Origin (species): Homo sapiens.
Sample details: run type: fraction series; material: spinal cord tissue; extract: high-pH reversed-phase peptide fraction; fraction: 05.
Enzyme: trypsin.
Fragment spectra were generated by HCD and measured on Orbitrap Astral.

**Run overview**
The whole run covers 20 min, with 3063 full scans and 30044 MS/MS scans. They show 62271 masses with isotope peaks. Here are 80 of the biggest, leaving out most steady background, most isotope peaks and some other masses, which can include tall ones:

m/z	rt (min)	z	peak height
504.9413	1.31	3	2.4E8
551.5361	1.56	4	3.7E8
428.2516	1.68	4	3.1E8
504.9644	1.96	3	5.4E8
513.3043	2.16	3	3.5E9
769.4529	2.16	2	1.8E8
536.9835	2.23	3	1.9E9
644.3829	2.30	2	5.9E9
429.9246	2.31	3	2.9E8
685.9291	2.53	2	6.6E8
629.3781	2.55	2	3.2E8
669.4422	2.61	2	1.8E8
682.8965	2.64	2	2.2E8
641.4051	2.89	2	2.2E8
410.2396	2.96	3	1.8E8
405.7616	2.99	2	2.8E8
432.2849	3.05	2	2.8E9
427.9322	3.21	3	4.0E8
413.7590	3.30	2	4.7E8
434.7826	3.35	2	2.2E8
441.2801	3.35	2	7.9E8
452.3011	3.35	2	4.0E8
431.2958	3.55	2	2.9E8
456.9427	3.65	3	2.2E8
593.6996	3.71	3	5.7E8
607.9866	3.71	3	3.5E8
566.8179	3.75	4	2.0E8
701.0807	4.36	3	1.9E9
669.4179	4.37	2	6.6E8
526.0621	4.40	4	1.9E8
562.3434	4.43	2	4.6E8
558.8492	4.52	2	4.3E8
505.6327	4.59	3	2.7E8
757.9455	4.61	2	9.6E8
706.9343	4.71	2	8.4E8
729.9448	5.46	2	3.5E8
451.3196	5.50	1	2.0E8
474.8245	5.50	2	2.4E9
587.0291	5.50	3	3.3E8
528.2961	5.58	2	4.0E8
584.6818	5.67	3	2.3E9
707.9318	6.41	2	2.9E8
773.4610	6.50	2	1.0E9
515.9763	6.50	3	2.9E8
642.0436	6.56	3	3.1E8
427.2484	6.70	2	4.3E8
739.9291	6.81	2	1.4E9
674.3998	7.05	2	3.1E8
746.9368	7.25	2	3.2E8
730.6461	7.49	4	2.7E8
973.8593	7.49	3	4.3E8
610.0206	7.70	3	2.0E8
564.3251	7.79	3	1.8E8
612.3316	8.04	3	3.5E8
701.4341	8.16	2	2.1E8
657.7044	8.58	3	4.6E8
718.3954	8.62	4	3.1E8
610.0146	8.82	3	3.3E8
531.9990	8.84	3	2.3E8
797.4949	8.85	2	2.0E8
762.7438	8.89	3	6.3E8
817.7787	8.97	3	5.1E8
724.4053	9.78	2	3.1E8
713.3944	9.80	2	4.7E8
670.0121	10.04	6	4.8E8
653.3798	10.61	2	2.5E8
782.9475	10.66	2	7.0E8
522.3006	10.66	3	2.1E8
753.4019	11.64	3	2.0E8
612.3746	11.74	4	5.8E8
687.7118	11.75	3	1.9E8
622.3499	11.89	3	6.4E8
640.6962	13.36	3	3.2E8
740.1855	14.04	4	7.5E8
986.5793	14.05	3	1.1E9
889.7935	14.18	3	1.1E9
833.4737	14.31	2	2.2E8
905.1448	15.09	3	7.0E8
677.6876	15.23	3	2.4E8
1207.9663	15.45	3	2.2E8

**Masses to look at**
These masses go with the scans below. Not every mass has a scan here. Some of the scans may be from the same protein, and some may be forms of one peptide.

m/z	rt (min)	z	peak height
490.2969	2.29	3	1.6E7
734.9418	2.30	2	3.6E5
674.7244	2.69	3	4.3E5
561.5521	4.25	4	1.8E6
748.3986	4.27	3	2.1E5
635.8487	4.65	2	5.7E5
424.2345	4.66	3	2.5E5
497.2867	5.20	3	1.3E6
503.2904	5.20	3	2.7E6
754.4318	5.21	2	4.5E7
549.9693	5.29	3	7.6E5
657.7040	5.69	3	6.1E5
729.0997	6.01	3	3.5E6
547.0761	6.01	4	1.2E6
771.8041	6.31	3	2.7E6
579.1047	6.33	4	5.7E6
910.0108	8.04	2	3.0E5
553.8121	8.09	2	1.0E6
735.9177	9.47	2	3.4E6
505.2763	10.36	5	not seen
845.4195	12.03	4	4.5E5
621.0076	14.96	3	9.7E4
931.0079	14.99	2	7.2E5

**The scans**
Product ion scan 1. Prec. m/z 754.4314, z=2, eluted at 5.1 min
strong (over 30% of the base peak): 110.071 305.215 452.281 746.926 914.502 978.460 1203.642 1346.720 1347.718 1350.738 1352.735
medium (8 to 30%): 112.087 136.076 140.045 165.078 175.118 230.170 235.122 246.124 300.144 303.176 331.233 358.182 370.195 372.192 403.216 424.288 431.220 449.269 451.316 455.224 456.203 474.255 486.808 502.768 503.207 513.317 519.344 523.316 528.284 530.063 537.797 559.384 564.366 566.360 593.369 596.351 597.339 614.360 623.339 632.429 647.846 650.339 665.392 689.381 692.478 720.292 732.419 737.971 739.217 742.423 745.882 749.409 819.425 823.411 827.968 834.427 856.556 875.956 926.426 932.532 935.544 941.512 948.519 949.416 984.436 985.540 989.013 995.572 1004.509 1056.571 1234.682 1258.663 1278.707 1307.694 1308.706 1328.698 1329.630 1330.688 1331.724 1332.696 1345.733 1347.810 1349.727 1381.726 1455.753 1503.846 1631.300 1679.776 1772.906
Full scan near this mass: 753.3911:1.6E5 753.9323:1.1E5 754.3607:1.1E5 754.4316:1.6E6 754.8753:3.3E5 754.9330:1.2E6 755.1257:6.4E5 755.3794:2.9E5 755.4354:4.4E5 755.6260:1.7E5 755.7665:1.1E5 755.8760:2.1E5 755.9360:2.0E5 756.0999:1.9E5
Fragment ions: y1 +R (175.118), y3 +AG (303.176), y5 +PI (513.317), y6 +T (614.360), y8 +GA (742.423), y10 +AT (914.502), y11 +A (985.540), y12 +A (1056.571), b1 +[+304.2071]-F (452.281), b2 +A (523.316), b4 +AA (665.392), y6-H2O (596.351), y6-NH3 (597.339), a1 (424.288), a3 (566.360), imm(R-NH3) (112.087), tag ion (305.215)
Match: [+304.2071]-FAAATGATPIAGR
Conf.: confident

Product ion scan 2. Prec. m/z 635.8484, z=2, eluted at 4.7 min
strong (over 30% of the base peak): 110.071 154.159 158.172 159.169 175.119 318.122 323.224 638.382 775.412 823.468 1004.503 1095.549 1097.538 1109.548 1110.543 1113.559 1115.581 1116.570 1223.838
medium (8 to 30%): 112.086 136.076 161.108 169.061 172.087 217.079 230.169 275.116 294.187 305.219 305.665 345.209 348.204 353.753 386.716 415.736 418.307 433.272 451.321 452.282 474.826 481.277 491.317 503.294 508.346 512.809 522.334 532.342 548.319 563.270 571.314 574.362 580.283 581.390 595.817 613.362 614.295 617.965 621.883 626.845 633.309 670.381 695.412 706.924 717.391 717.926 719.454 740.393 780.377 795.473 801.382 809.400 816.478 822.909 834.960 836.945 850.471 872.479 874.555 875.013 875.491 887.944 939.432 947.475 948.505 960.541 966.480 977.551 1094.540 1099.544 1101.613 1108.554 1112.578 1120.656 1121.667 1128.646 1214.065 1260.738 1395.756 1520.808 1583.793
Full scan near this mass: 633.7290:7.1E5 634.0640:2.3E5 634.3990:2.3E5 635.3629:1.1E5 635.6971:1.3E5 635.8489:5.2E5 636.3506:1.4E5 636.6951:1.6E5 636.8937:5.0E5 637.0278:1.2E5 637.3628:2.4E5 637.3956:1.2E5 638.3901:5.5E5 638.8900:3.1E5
Fragment ions: y1 +R (175.119), y6 (633.309), y7 +F (780.377), b2 +[+304.2071]-SV (491.317), b3 +F (638.382), b4 +G (695.412), b6 +GA (823.468), y2-NH3 (318.122), a6 (795.473), parent-H2O^2+ (626.845), imm(R-NH3) (112.086)
Match: [+304.2071]-SVFGGAIC[+57.0215]R
Conf.: probable

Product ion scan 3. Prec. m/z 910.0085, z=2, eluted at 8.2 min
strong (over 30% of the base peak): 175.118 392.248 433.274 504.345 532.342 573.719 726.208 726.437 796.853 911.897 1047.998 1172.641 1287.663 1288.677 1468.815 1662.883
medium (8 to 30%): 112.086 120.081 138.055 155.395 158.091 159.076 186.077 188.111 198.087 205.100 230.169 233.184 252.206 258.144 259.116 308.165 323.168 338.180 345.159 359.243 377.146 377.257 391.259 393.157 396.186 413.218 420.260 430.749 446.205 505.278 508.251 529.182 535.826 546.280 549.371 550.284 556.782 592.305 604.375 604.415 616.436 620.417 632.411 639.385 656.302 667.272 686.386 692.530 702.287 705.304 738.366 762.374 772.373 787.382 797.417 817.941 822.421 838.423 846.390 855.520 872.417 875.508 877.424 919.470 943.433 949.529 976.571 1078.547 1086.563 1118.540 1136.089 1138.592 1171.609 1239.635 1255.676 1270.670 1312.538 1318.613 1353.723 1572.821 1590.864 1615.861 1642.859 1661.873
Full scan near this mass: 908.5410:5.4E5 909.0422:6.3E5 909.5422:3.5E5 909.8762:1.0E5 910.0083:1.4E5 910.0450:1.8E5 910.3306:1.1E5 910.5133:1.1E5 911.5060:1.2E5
Fragment ions: y1 +R (175.118), y3 +AL (359.243), y8 (822.421), y9 +P (919.470), y13 (1287.663), b1 +[+304.2071]-Q (433.274), b2 +V (532.342), y1-NH3 (158.091), y13-NH3 (1270.670), a2 (504.345), imm(R-NH3) (112.086), y13 isotope (1288.677)
Match: [+304.2071]-QVPLASPSSMSAALR
Conf.: possible

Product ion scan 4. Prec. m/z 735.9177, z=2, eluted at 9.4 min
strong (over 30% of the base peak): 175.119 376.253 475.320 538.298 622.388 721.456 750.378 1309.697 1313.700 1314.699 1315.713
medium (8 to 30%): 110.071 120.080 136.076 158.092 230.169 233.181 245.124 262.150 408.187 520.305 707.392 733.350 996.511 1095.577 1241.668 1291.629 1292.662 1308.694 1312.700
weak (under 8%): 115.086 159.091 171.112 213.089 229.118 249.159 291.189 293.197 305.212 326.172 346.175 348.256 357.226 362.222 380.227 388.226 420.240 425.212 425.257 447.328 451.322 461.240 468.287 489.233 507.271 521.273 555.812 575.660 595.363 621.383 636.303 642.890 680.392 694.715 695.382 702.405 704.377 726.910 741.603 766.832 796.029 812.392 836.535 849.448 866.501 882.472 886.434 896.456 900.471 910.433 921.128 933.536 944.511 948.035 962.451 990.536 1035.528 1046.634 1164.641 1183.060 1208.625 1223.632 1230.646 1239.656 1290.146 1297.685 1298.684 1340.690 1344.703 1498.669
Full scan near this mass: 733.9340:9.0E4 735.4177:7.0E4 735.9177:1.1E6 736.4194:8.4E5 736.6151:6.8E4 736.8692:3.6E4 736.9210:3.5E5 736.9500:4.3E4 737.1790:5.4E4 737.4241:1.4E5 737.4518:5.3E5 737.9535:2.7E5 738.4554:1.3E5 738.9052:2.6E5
Fragment ions: y1 +R (175.119), y2 +S (262.150), y3 +Y (425.212), y4 +I (538.298), y6 +PD (750.378), y7 +V (849.448), y8 +F (996.511), y9 +V (1095.577), b1 +[+304.2071]-A (376.253), b2 +V (475.320), b3 +F (622.388), b4 +V (721.456), b6 +PD (933.536), y1-NH3 (158.092), y2-NH3 (245.124), y3-NH3 (408.187), y4-NH3 (521.273), y5-NH3 (636.303), y6-NH3 (733.350), a1 (348.256), a2 (447.328), parent-H2O^2+ (726.910), internal PD (213.089), internal DI (229.118), internal PDI (326.172), internal PDIY (489.233), imm(F) (120.080), imm(Y) (136.076), tag ion (305.212)
Match: [+304.2071]-AVFVPDIYSR
Conf.: confident

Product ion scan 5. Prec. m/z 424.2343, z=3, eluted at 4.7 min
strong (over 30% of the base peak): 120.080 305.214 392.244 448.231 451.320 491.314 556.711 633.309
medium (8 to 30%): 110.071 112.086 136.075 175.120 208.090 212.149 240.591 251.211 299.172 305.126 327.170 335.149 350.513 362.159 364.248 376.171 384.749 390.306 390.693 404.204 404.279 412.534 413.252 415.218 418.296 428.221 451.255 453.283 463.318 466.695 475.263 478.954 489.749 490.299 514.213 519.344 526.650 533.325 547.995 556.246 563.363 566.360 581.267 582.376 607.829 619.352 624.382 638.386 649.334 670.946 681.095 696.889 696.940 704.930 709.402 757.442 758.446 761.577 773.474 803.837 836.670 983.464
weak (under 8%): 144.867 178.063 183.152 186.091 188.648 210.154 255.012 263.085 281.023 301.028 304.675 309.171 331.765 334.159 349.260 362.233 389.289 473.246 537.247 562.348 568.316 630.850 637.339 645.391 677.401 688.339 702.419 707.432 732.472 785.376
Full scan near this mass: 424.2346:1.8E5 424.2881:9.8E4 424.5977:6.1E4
Same neutral mass as scan 2, at another charge and at about the same time. The peaks in common include that scan's b2, b3, y1 and y6.
Fragment ions: y1 +R (175.120), y2 +C[+57.0215] (335.149), y3 +I (448.231), y6 +GGA (633.309), y7^2+ +F (390.693), b1 +[+304.2071]-S (392.244), b2 +V (491.314), b3 +F (638.386), b4-H2O (677.401), a1 (364.248), a2 (463.318), internal GGAI (299.172), imm(R-NH3) (112.086), imm(F) (120.080), tag ion (305.214)
Match: [+304.2071]-SVFGGAIC[+57.0215]R
Conf.: probable

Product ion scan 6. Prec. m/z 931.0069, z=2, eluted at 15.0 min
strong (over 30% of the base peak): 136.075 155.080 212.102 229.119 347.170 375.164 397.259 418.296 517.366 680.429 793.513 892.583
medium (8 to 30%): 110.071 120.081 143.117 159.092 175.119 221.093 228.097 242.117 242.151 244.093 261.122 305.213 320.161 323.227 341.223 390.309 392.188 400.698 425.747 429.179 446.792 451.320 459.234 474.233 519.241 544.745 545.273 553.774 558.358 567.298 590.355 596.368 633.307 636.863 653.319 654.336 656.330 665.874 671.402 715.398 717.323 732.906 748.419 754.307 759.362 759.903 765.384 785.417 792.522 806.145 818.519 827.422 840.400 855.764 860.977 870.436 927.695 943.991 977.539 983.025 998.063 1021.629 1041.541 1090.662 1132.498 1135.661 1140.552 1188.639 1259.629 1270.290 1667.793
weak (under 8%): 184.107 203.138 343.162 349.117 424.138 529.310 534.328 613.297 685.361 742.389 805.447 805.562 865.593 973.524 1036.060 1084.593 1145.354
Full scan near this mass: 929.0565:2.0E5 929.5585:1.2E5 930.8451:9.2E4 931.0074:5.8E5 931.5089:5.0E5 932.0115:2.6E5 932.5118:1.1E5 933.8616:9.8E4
Fragment ions: y8 (840.400), b1 +[+304.2071]-L (418.296), b2 +V (517.366), b3 +Y (680.429), b4 +L (793.513), b5 +V (892.583), b6 +E (1021.629), b7 +N (1135.661), a1 (390.309), internal PGG (212.102), internal GYV (320.161), internal VEN (343.162), internal PGGY (375.164), internal PGGYV (474.233), internal PGGYVA (545.273), imm(Y) (136.075), tag ion (305.213)
Match: [+304.2071]-LVYLVENPGGYVAY
Conf.: confident

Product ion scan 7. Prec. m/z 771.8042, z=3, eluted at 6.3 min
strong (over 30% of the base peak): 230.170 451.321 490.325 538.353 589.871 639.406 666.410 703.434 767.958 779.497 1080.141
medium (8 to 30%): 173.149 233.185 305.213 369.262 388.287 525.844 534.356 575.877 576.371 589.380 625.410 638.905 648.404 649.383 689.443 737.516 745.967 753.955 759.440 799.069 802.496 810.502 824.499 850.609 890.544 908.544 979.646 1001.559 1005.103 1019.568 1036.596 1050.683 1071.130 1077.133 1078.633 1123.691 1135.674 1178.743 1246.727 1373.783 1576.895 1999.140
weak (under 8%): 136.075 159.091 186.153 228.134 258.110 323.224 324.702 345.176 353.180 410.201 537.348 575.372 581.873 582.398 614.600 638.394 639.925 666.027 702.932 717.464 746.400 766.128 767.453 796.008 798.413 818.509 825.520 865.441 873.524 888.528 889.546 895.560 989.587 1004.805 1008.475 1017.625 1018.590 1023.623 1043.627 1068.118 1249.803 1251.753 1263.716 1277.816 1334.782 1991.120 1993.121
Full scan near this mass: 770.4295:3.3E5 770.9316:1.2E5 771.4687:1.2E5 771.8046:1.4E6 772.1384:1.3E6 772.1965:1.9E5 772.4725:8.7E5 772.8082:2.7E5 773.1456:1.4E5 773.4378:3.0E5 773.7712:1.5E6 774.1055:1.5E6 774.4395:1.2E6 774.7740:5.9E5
Fragment ions: y1 +K[+304.2071] (451.321), y2 +S (538.353), y3 +Q (666.410), y4 +L (779.497), y5 +E (908.544), y6 +Q (1036.596), y7 +V (1135.674), y8 +Q (1263.716), y9 +A (1334.782), y11 +LE (1576.895), b1 +[+304.2071]-K[+304.2071] (737.516), b1^2+ (369.262), b2 +L (850.609), b3 +E (979.646), b3^2+ (490.325), b4 +A (1050.683), b4^2+ (525.844), b5 +Q (1178.743), b5^2+ (589.871), b6 +V (1277.816), b6^2+ (639.406), b7^2+ +Q (703.434), b8^2+ +E (767.958), b9^2+ +L (824.499), b10^2+ +Q (888.528), y3-H2O (648.404), y3-NH3 (649.383), y3-H2O^2+ (324.702), y6-H2O (1018.590), y6-NH3 (1019.568), b8-NH3^2+ (759.440), parent-NH3^3+ (766.128), internal QV (228.134), internal QE (258.110), tag ion (305.213)
Match: [+304.2071]-K[+304.2071]LEAQVQELQSK[+304.2071]
Conf.: confident

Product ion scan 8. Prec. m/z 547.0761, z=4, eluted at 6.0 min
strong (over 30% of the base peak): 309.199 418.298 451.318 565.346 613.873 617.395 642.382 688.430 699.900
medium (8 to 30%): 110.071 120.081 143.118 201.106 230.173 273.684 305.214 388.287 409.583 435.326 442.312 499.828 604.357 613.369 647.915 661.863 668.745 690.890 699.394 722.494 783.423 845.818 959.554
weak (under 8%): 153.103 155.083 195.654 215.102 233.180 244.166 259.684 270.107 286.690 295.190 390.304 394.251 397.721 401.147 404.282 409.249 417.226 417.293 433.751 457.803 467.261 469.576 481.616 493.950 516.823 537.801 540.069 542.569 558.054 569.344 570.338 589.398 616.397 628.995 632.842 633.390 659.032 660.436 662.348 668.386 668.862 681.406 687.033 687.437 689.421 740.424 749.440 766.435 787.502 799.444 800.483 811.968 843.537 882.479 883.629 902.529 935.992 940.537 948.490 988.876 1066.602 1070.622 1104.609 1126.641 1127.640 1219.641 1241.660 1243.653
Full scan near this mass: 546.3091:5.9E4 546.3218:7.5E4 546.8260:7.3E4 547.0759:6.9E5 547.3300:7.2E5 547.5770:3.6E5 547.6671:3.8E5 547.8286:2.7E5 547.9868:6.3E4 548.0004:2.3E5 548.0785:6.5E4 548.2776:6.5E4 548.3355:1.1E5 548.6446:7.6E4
Fragment ions: y1 +K[+304.2071] (451.318), y2 +K[+304.2071] (883.629), y2^2+ (442.312), y3^2+ +D (499.828), y4^2+ +M (565.346), y5^2+ +P (613.873), y5^3+ (409.583), y6^2+ +G (642.382), y7^2+ +D (699.900), y8^2+ +V (749.440), b1 +[+304.2071]-L (418.298), b3 +QA (617.395), b4 +A (688.430), b5 +V (787.502), b6 +D (902.529), b7 +G (959.554), y6-H2O^2+ (633.390), y7-H2O^2+ (690.890), y8-H2O^2+ (740.424), y10-NH3^2+ (811.968), a1 (390.304), a3 (589.398), a4 (660.436), parent-H2O^4+ (542.569), internal GP (155.083), internal VD (215.102), internal DGP (270.107), internal DGPM (401.147), tag ion (305.214)
Match: [+304.2071]-LQAAVDGPMDK[+304.2071]K[+304.2071]
Conf.: confident

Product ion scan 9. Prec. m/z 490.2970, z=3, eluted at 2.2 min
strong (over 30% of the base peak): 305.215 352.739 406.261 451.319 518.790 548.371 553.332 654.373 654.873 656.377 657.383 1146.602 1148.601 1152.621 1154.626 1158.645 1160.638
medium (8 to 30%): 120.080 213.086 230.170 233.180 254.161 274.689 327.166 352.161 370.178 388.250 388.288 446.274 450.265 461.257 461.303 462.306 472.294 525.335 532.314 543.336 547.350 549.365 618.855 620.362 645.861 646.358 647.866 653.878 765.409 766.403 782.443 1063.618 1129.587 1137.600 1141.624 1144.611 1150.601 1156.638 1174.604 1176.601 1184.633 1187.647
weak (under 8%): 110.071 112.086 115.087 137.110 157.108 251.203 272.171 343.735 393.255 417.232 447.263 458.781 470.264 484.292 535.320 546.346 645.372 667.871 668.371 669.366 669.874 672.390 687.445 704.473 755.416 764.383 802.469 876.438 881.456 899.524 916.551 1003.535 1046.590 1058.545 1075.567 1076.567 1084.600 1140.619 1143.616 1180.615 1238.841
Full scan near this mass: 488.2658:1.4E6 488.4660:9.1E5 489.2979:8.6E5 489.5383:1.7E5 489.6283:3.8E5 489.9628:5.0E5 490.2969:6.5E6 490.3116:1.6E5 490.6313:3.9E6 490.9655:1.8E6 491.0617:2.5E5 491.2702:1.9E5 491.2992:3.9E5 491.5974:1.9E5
Fragment ions: y1 +K[+304.2071] (451.319), y2 +P (548.371), y2^2+ (274.689), y3 +R (704.473), y3^2+ (352.739), y5 +PD (916.551), y5^2+ (458.781), y6 +F (1063.618), y6^2+ (532.314), b1 +[+304.2071]-T (406.261), b2 +F (553.332), b4 +PD (765.409), b5^2+ +R (461.257), y3-NH3 (687.445), y4-NH3 (802.469), y5-NH3 (899.524), y5-NH3^2+ (450.265), y6-NH3 (1046.590), b2-H2O (535.320), a2 (525.335), parent-H2O^3+ (484.292), imm(R-NH3) (112.086), imm(F) (120.080), tag ion (305.215)
Match: [+304.2071]-TFPDRPK[+304.2071]
Conf.: probable

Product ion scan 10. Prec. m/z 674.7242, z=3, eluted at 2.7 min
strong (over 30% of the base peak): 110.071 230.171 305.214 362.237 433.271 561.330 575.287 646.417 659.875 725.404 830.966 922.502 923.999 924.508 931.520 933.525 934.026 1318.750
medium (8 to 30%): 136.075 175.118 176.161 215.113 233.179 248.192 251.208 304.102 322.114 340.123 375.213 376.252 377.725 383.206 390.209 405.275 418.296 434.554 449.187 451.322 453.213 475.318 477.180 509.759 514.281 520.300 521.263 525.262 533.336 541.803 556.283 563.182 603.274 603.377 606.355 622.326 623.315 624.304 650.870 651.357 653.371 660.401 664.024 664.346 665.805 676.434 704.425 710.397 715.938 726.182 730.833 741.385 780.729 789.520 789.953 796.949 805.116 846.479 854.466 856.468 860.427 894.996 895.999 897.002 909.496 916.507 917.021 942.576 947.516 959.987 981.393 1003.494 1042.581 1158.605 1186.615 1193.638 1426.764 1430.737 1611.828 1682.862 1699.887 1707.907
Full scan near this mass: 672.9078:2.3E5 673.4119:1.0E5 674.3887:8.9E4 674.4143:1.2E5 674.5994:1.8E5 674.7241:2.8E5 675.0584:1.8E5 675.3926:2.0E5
Fragment ions: y1 +R (175.118), y4 +GTG (390.209), y7 +AGG (575.287), y11 (1318.750), y11^2+ (659.875), y12^2+ +T (710.397), y14^2+ +LQ (830.966), b1 +[+304.2071]-G (362.237), b2 +L (475.318), b3 +Q (603.377), b4 +T (704.425), y2-NH3 (215.113), y11-H2O^2+ (650.870), y11-NH3^2+ (651.357), b8-NH3^2+ (715.938), a4 (676.434), tag ion (305.214)
Match: [+304.2071]-GLQTPVK[+304.2071]DAGGGTGR
Conf.: confident

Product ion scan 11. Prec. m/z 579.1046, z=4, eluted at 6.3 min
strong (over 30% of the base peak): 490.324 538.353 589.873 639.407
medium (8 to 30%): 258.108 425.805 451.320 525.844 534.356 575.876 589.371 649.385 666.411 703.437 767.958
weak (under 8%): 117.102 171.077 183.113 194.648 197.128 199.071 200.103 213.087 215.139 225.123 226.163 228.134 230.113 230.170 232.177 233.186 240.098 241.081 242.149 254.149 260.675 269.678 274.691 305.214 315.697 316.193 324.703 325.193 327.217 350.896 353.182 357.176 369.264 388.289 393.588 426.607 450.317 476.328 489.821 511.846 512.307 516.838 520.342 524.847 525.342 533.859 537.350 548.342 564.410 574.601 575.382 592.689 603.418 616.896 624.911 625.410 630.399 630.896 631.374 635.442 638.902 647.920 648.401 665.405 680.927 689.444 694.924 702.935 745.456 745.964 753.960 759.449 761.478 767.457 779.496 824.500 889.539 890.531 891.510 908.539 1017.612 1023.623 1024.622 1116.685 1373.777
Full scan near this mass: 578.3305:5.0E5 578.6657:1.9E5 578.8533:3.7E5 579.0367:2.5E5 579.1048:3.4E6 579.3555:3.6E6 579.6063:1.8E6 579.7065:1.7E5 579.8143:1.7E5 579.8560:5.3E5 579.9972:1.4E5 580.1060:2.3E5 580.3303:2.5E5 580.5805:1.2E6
The same neutral mass as scan 7, at another charge and at about the same time. The peaks in common include scan 7's b7^2+, b8^2+, b9^2+, y1, y2, y3, y4 and y5.
Fragment ions: y1 +K[+304.2071] (451.320), y1^2+ (226.163), y2 +S (538.353), y2^2+ (269.678), y3 +Q (666.411), y4 +L (779.496), y5 +E (908.539), b1^2+ +[+304.2071]-K[+304.2071] (369.264), b2^2+ +L (425.805), b3^2+ +E (490.324), b4^2+ +A (525.844), b5^2+ +Q (589.873), b6^2+ +V (639.407), b7^2+ +Q (703.437), b8^2+ +E (767.958), b9^2+ +L (824.500), y2-H2O (520.342), y2-H2O^2+ (260.675), y3-H2O (648.401), y3-NH3 (649.385), y3-H2O^2+ (324.703), y3-NH3^2+ (325.193), y4-H2O (761.478), y5-H2O (890.531), y5-NH3 (891.510), b4-H2O^2+ (516.838), b6-H2O^2+ (630.399), b6-NH3^2+ (630.896), b7-NH3^2+ (694.924), b8-NH3^2+ (759.449), parent-H2O^4+ (574.601), internal AQ (200.103), internal QV (228.134), internal QE-CO (230.113), internal QE-H2O (240.098), internal LQ (242.149), internal QE (258.108), internal VQE (357.176), tag ion (305.214)
Match: [+304.2071]-K[+304.2071]LEAQVQELQSK[+304.2071]
Conf.: confident

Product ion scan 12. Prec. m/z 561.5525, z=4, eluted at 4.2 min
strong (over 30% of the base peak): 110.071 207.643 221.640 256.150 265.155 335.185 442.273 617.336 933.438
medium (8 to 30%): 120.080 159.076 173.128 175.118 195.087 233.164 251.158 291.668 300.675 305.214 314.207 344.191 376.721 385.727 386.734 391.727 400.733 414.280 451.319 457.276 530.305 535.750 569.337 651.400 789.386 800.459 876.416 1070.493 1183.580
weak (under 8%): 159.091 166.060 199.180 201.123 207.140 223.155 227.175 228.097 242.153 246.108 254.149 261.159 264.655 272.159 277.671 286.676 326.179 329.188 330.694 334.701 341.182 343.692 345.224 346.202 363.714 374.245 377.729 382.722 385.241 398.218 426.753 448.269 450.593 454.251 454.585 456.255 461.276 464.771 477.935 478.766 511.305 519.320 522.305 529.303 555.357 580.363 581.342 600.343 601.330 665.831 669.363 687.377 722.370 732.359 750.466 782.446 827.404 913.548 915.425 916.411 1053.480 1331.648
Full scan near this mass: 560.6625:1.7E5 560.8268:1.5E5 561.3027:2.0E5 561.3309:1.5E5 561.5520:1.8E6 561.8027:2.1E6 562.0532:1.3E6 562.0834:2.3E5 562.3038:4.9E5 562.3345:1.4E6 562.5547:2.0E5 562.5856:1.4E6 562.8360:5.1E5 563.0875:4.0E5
Fragment ions: y1 +R (175.118), y3 +GL (345.224), y5 +GQ (530.305), y6 +S (617.336), y7 +D (732.359), y8 +G (789.386), y9 +S (876.416), y10 +G (933.438), y11 +H (1070.493), y11^2+ (535.750), y12 +L (1183.580), y13^2+ +F (665.831), y14^2+ +I (722.370), b1 +[+304.2071]-H (442.273), b1^2+ (221.640), b2 +S (529.303), b2^2+ (265.155), b3 +A (600.343), b3^2+ (300.675), b4 +S (687.377), b4^2+ (344.191), b5 +L (800.459), b5^2+ (400.733), b6 +I (913.548), b6^2+ (457.276), y4-NH3 (456.255), y10-H2O (915.425), y10-NH3 (916.411), y11-NH3 (1053.480), b2-H2O^2+ (256.150), b3-H2O^2+ (291.668), b4-H2O (669.363), b4-H2O^2+ (335.185), b5-H2O (782.446), b5-H2O^2+ (391.727), b6-H2O^2+ (448.269), a1 (414.280), internal SA (159.076), internal SL-CO (173.128), internal HG (195.087), internal LI-CO (199.180), internal SL (201.123), internal LI (227.175), internal SAS-H2O (228.097), internal IF-CO (233.164), internal SAS (246.108), internal ASL-H2O (254.149), internal IF (261.159), internal ASL (272.159), internal SLI (314.207), internal LIF (374.245), internal ASLI (385.241), internal FLH (398.218), internal SLIF (461.276), internal IFLH (511.305), imm(H) (110.071), imm(F) (120.080), tag ion (305.214)
Match: [+304.2071]-HSASLIFLHGSGDSGQGLR
Conf.: confident

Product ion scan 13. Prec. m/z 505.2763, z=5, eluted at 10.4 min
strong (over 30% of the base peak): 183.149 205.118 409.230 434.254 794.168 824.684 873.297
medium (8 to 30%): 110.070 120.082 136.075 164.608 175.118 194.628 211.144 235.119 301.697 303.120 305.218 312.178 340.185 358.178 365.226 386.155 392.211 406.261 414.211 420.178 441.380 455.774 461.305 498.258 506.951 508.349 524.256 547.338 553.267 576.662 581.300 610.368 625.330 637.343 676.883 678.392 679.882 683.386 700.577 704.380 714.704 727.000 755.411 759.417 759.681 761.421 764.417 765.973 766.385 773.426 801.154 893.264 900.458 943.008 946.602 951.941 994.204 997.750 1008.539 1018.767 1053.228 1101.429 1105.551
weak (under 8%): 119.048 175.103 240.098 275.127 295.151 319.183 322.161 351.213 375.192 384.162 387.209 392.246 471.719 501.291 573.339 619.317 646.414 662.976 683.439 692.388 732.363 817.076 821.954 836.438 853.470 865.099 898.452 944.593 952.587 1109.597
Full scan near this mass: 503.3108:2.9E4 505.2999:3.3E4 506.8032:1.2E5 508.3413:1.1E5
Fragment ions: y1 +R (175.118), y2 +H (312.178), y3 +P (409.230), y3^2+ (205.118), y4 +D (524.256), y5 +I (637.343), y6 +E (766.385), y15^3+ (625.330), b1 +[+304.2071]-E (434.254), b2 +L (547.338), b8^2+ (610.368), b10^2+ +YY (773.426), b11^2+ +P (821.954), b13^2+ +IE (943.008), y2-NH3 (295.151), y3-NH3 (392.211), y13-H2O^2+ (836.438), b10-H2O^2+ (764.417), a1 (406.261), internal PIE (340.185), internal LLHH (501.291), imm(H) (110.070), imm(Y) (136.075)
Match: [+304.2071]-ELTALLHHYYPIEIDPHR as its M+1 isotope
Conf.: confident

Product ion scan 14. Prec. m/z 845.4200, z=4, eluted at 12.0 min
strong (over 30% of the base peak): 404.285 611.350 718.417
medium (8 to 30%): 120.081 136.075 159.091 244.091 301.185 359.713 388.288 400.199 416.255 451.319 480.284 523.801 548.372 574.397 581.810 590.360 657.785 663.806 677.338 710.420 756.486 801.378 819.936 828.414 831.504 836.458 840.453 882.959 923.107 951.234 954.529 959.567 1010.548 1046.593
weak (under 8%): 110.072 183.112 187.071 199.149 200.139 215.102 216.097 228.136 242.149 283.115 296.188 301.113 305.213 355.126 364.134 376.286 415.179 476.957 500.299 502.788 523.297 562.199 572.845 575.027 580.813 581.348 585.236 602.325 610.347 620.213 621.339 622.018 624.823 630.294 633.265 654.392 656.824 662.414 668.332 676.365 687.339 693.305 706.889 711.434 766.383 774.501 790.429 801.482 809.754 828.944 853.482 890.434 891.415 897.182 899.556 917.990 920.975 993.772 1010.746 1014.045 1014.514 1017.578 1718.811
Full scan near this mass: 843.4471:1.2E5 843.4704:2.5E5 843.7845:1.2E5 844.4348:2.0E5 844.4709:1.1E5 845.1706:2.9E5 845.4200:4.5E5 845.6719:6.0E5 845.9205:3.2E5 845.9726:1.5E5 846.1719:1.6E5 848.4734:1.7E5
Fragment ions: y1 +K[+304.2071] (451.319), y2 +C[+57.0215] (611.350), y3 +V (710.420), y5 +NW (1010.548), b1 +[+304.2071]-V (404.285), b2 +W (590.360), b3 +Q (718.417), b4 +I (831.504), b5 +Q (959.567), b6 +S (1046.593), y13-H2O^2+ (891.415), a1 (376.286), internal GEG (244.091), internal QDG (301.113), internal NWV (400.199), imm(W) (159.091), tag ion (305.213)
Match: [+304.2071]-VWQIQSC[+57.0215]SALTGEGVQDGM[+15.9949]NWVC[+57.0215]K[+304.2071] as its M+1 isotope
Conf.: probable

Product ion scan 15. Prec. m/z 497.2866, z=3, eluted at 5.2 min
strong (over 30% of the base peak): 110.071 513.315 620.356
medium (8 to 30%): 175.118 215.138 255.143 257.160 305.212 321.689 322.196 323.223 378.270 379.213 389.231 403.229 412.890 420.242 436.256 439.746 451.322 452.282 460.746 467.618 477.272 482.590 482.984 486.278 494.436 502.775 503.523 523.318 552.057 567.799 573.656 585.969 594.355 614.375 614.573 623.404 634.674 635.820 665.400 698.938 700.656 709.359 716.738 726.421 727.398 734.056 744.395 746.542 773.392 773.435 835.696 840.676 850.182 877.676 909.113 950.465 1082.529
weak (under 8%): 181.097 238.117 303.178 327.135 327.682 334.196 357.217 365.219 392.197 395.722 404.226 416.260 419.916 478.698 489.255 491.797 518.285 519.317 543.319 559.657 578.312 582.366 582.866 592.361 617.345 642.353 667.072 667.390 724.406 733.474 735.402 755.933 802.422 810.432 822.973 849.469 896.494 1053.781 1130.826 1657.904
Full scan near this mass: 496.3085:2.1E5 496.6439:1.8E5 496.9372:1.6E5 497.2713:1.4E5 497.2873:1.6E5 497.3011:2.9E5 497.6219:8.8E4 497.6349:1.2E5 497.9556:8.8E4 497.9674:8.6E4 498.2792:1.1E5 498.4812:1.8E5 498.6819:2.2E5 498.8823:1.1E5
Compared with scan 1, this peptide measures about 18.01 Da lighter. Recurring here: that scan's b1, b2, b4, y1, y3 and y5. Shifted by that mass: that scan's y8 to 724.406, y10 to 896.494.
Fragment ions: y1 +R (175.118), y3 +AG (303.178), y4 +I (416.260), y5 +P (513.315), y5^2+ (257.160), y7 +AT[-18.0106] (667.390), y7^2+ (334.196), y8 +G (724.406), y10 +AT (896.494), b1 +[+304.2071]-F (452.282), b2 +A (523.318), b3 +A (594.355), b4 +A (665.400), y9-H2O^2+ (404.226), y10-H2O^2+ (439.746), tag ion (305.212)
Match: [+304.2071]-FAAATGAT[-18.0106]PIAGR
Conf.: likely
Other candidates: [+304.2071]-FAAAT[-18.0106]GATPIAGR [unlikely]

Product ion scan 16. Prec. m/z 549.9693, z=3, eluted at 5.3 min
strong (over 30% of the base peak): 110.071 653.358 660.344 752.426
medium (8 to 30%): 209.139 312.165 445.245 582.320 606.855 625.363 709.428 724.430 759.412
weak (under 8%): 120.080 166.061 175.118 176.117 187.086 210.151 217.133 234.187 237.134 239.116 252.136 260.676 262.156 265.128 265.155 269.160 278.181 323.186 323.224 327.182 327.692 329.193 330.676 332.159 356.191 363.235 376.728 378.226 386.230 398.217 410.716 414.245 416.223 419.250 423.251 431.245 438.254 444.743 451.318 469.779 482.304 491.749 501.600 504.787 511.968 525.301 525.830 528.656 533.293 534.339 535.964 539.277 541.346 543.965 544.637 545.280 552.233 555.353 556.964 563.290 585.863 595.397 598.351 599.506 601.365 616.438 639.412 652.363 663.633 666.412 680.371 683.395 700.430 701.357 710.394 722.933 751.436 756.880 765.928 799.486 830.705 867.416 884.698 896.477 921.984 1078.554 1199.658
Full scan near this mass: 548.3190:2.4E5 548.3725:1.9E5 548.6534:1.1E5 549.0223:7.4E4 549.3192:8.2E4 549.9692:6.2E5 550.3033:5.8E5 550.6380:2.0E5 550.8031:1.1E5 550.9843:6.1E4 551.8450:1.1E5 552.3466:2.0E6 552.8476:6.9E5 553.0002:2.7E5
Fragment ions: y1 +R (175.118), y3 +PG (329.193), y4 +S (416.223), y5 +F (563.290), y6 +P (660.344), y6^2+ (330.676), y7 +V (759.412), y8 +H (896.477), b2 +[+304.2071]-GY (525.301), b3 +G (582.320), b4 +A (653.358), b5 +V (752.426), b6^2+ +H (445.245), y3-NH3 (312.165), y4-H2O (398.217), y5-H2O (545.280), a4 (625.363), a5 (724.430), parent-H2O^3+ (543.965), internal VH-CO (209.139), internal VH (237.134), internal PFS (332.159), imm(H) (110.071), imm(F) (120.080)
Match: [+304.2071]-GYGAVHVPFSPGR
Conf.: confident

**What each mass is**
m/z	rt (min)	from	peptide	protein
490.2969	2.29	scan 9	[+304.2071]-TFPDRPK[+304.2071]	SYNM
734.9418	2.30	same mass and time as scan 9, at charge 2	[+304.2071]-TFPDRPK[+304.2071]	SYNM
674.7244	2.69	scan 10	[+304.2071]-GLQTPVK[+304.2071]DAGGGTGR	SYNM
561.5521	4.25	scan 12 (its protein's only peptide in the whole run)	[+304.2071]-HSASLIFLHGSGDSGQGLR	LYPLAL1 (rests on one peptide)
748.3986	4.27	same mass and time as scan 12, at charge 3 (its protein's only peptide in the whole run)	[+304.2071]-HSASLIFLHGSGDSGQGLR	LYPLAL1 (rests on one peptide)
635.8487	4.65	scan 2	[+304.2071]-SVFGGAIC[+57.0215]R	INPP4A
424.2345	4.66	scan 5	[+304.2071]-SVFGGAIC[+57.0215]R	INPP4A
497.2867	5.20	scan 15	[+304.2071]-FAAATGAT[-18.0106]PIAGR (site uncertain)	RPSA2 (or a close relative)
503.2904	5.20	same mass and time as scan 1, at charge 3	[+304.2071]-FAAATGATPIAGR	RPSA2 (or a close relative)
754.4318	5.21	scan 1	[+304.2071]-FAAATGATPIAGR	RPSA2 (or a close relative)
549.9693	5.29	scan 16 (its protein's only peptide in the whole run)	[+304.2071]-GYGAVHVPFSPGR	B9D1 (rests on one peptide)
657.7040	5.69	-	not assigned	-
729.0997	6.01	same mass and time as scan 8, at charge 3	[+304.2071]-LQAAVDGPMDK[+304.2071]K[+304.2071]	BCAP31
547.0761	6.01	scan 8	[+304.2071]-LQAAVDGPMDK[+304.2071]K[+304.2071]	BCAP31
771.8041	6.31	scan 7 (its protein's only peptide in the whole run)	[+304.2071]-K[+304.2071]LEAQVQELQSK[+304.2071]	MYH11 (rests on one peptide)
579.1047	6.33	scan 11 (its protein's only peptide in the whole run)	[+304.2071]-K[+304.2071]LEAQVQELQSK[+304.2071]	MYH11 (rests on one peptide)
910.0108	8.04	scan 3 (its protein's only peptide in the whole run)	[+304.2071]-QVPLASPSSMSAALR (uncertain)	DOC2A, if the peptide is right (rests on one peptide)
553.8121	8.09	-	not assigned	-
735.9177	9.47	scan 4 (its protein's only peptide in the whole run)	[+304.2071]-AVFVPDIYSR	UFL1 (rests on one peptide)
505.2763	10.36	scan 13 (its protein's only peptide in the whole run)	[+304.2071]-ELTALLHHYYPIEIDPHR as its M+1 isotope	NT5C3B (rests on one peptide)
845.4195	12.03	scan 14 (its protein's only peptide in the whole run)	[+304.2071]-VWQIQSC[+57.0215]SALTGEGVQDGM[+15.9949]NWVC[+57.0215]K[+304.2071] as its M+1 isotope	ARL3 (rests on one peptide)
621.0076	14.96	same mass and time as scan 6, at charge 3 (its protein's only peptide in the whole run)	[+304.2071]-LVYLVENPGGYVAY	TFRC (rests on one peptide)
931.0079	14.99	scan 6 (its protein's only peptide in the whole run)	[+304.2071]-LVYLVENPGGYVAY	TFRC (rests on one peptide)

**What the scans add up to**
- Scans 9 and 10: 2 peptides of Synemin (SYNM, O15061). These scans cover residues 444-450 and 595-609 of its 1565 residues.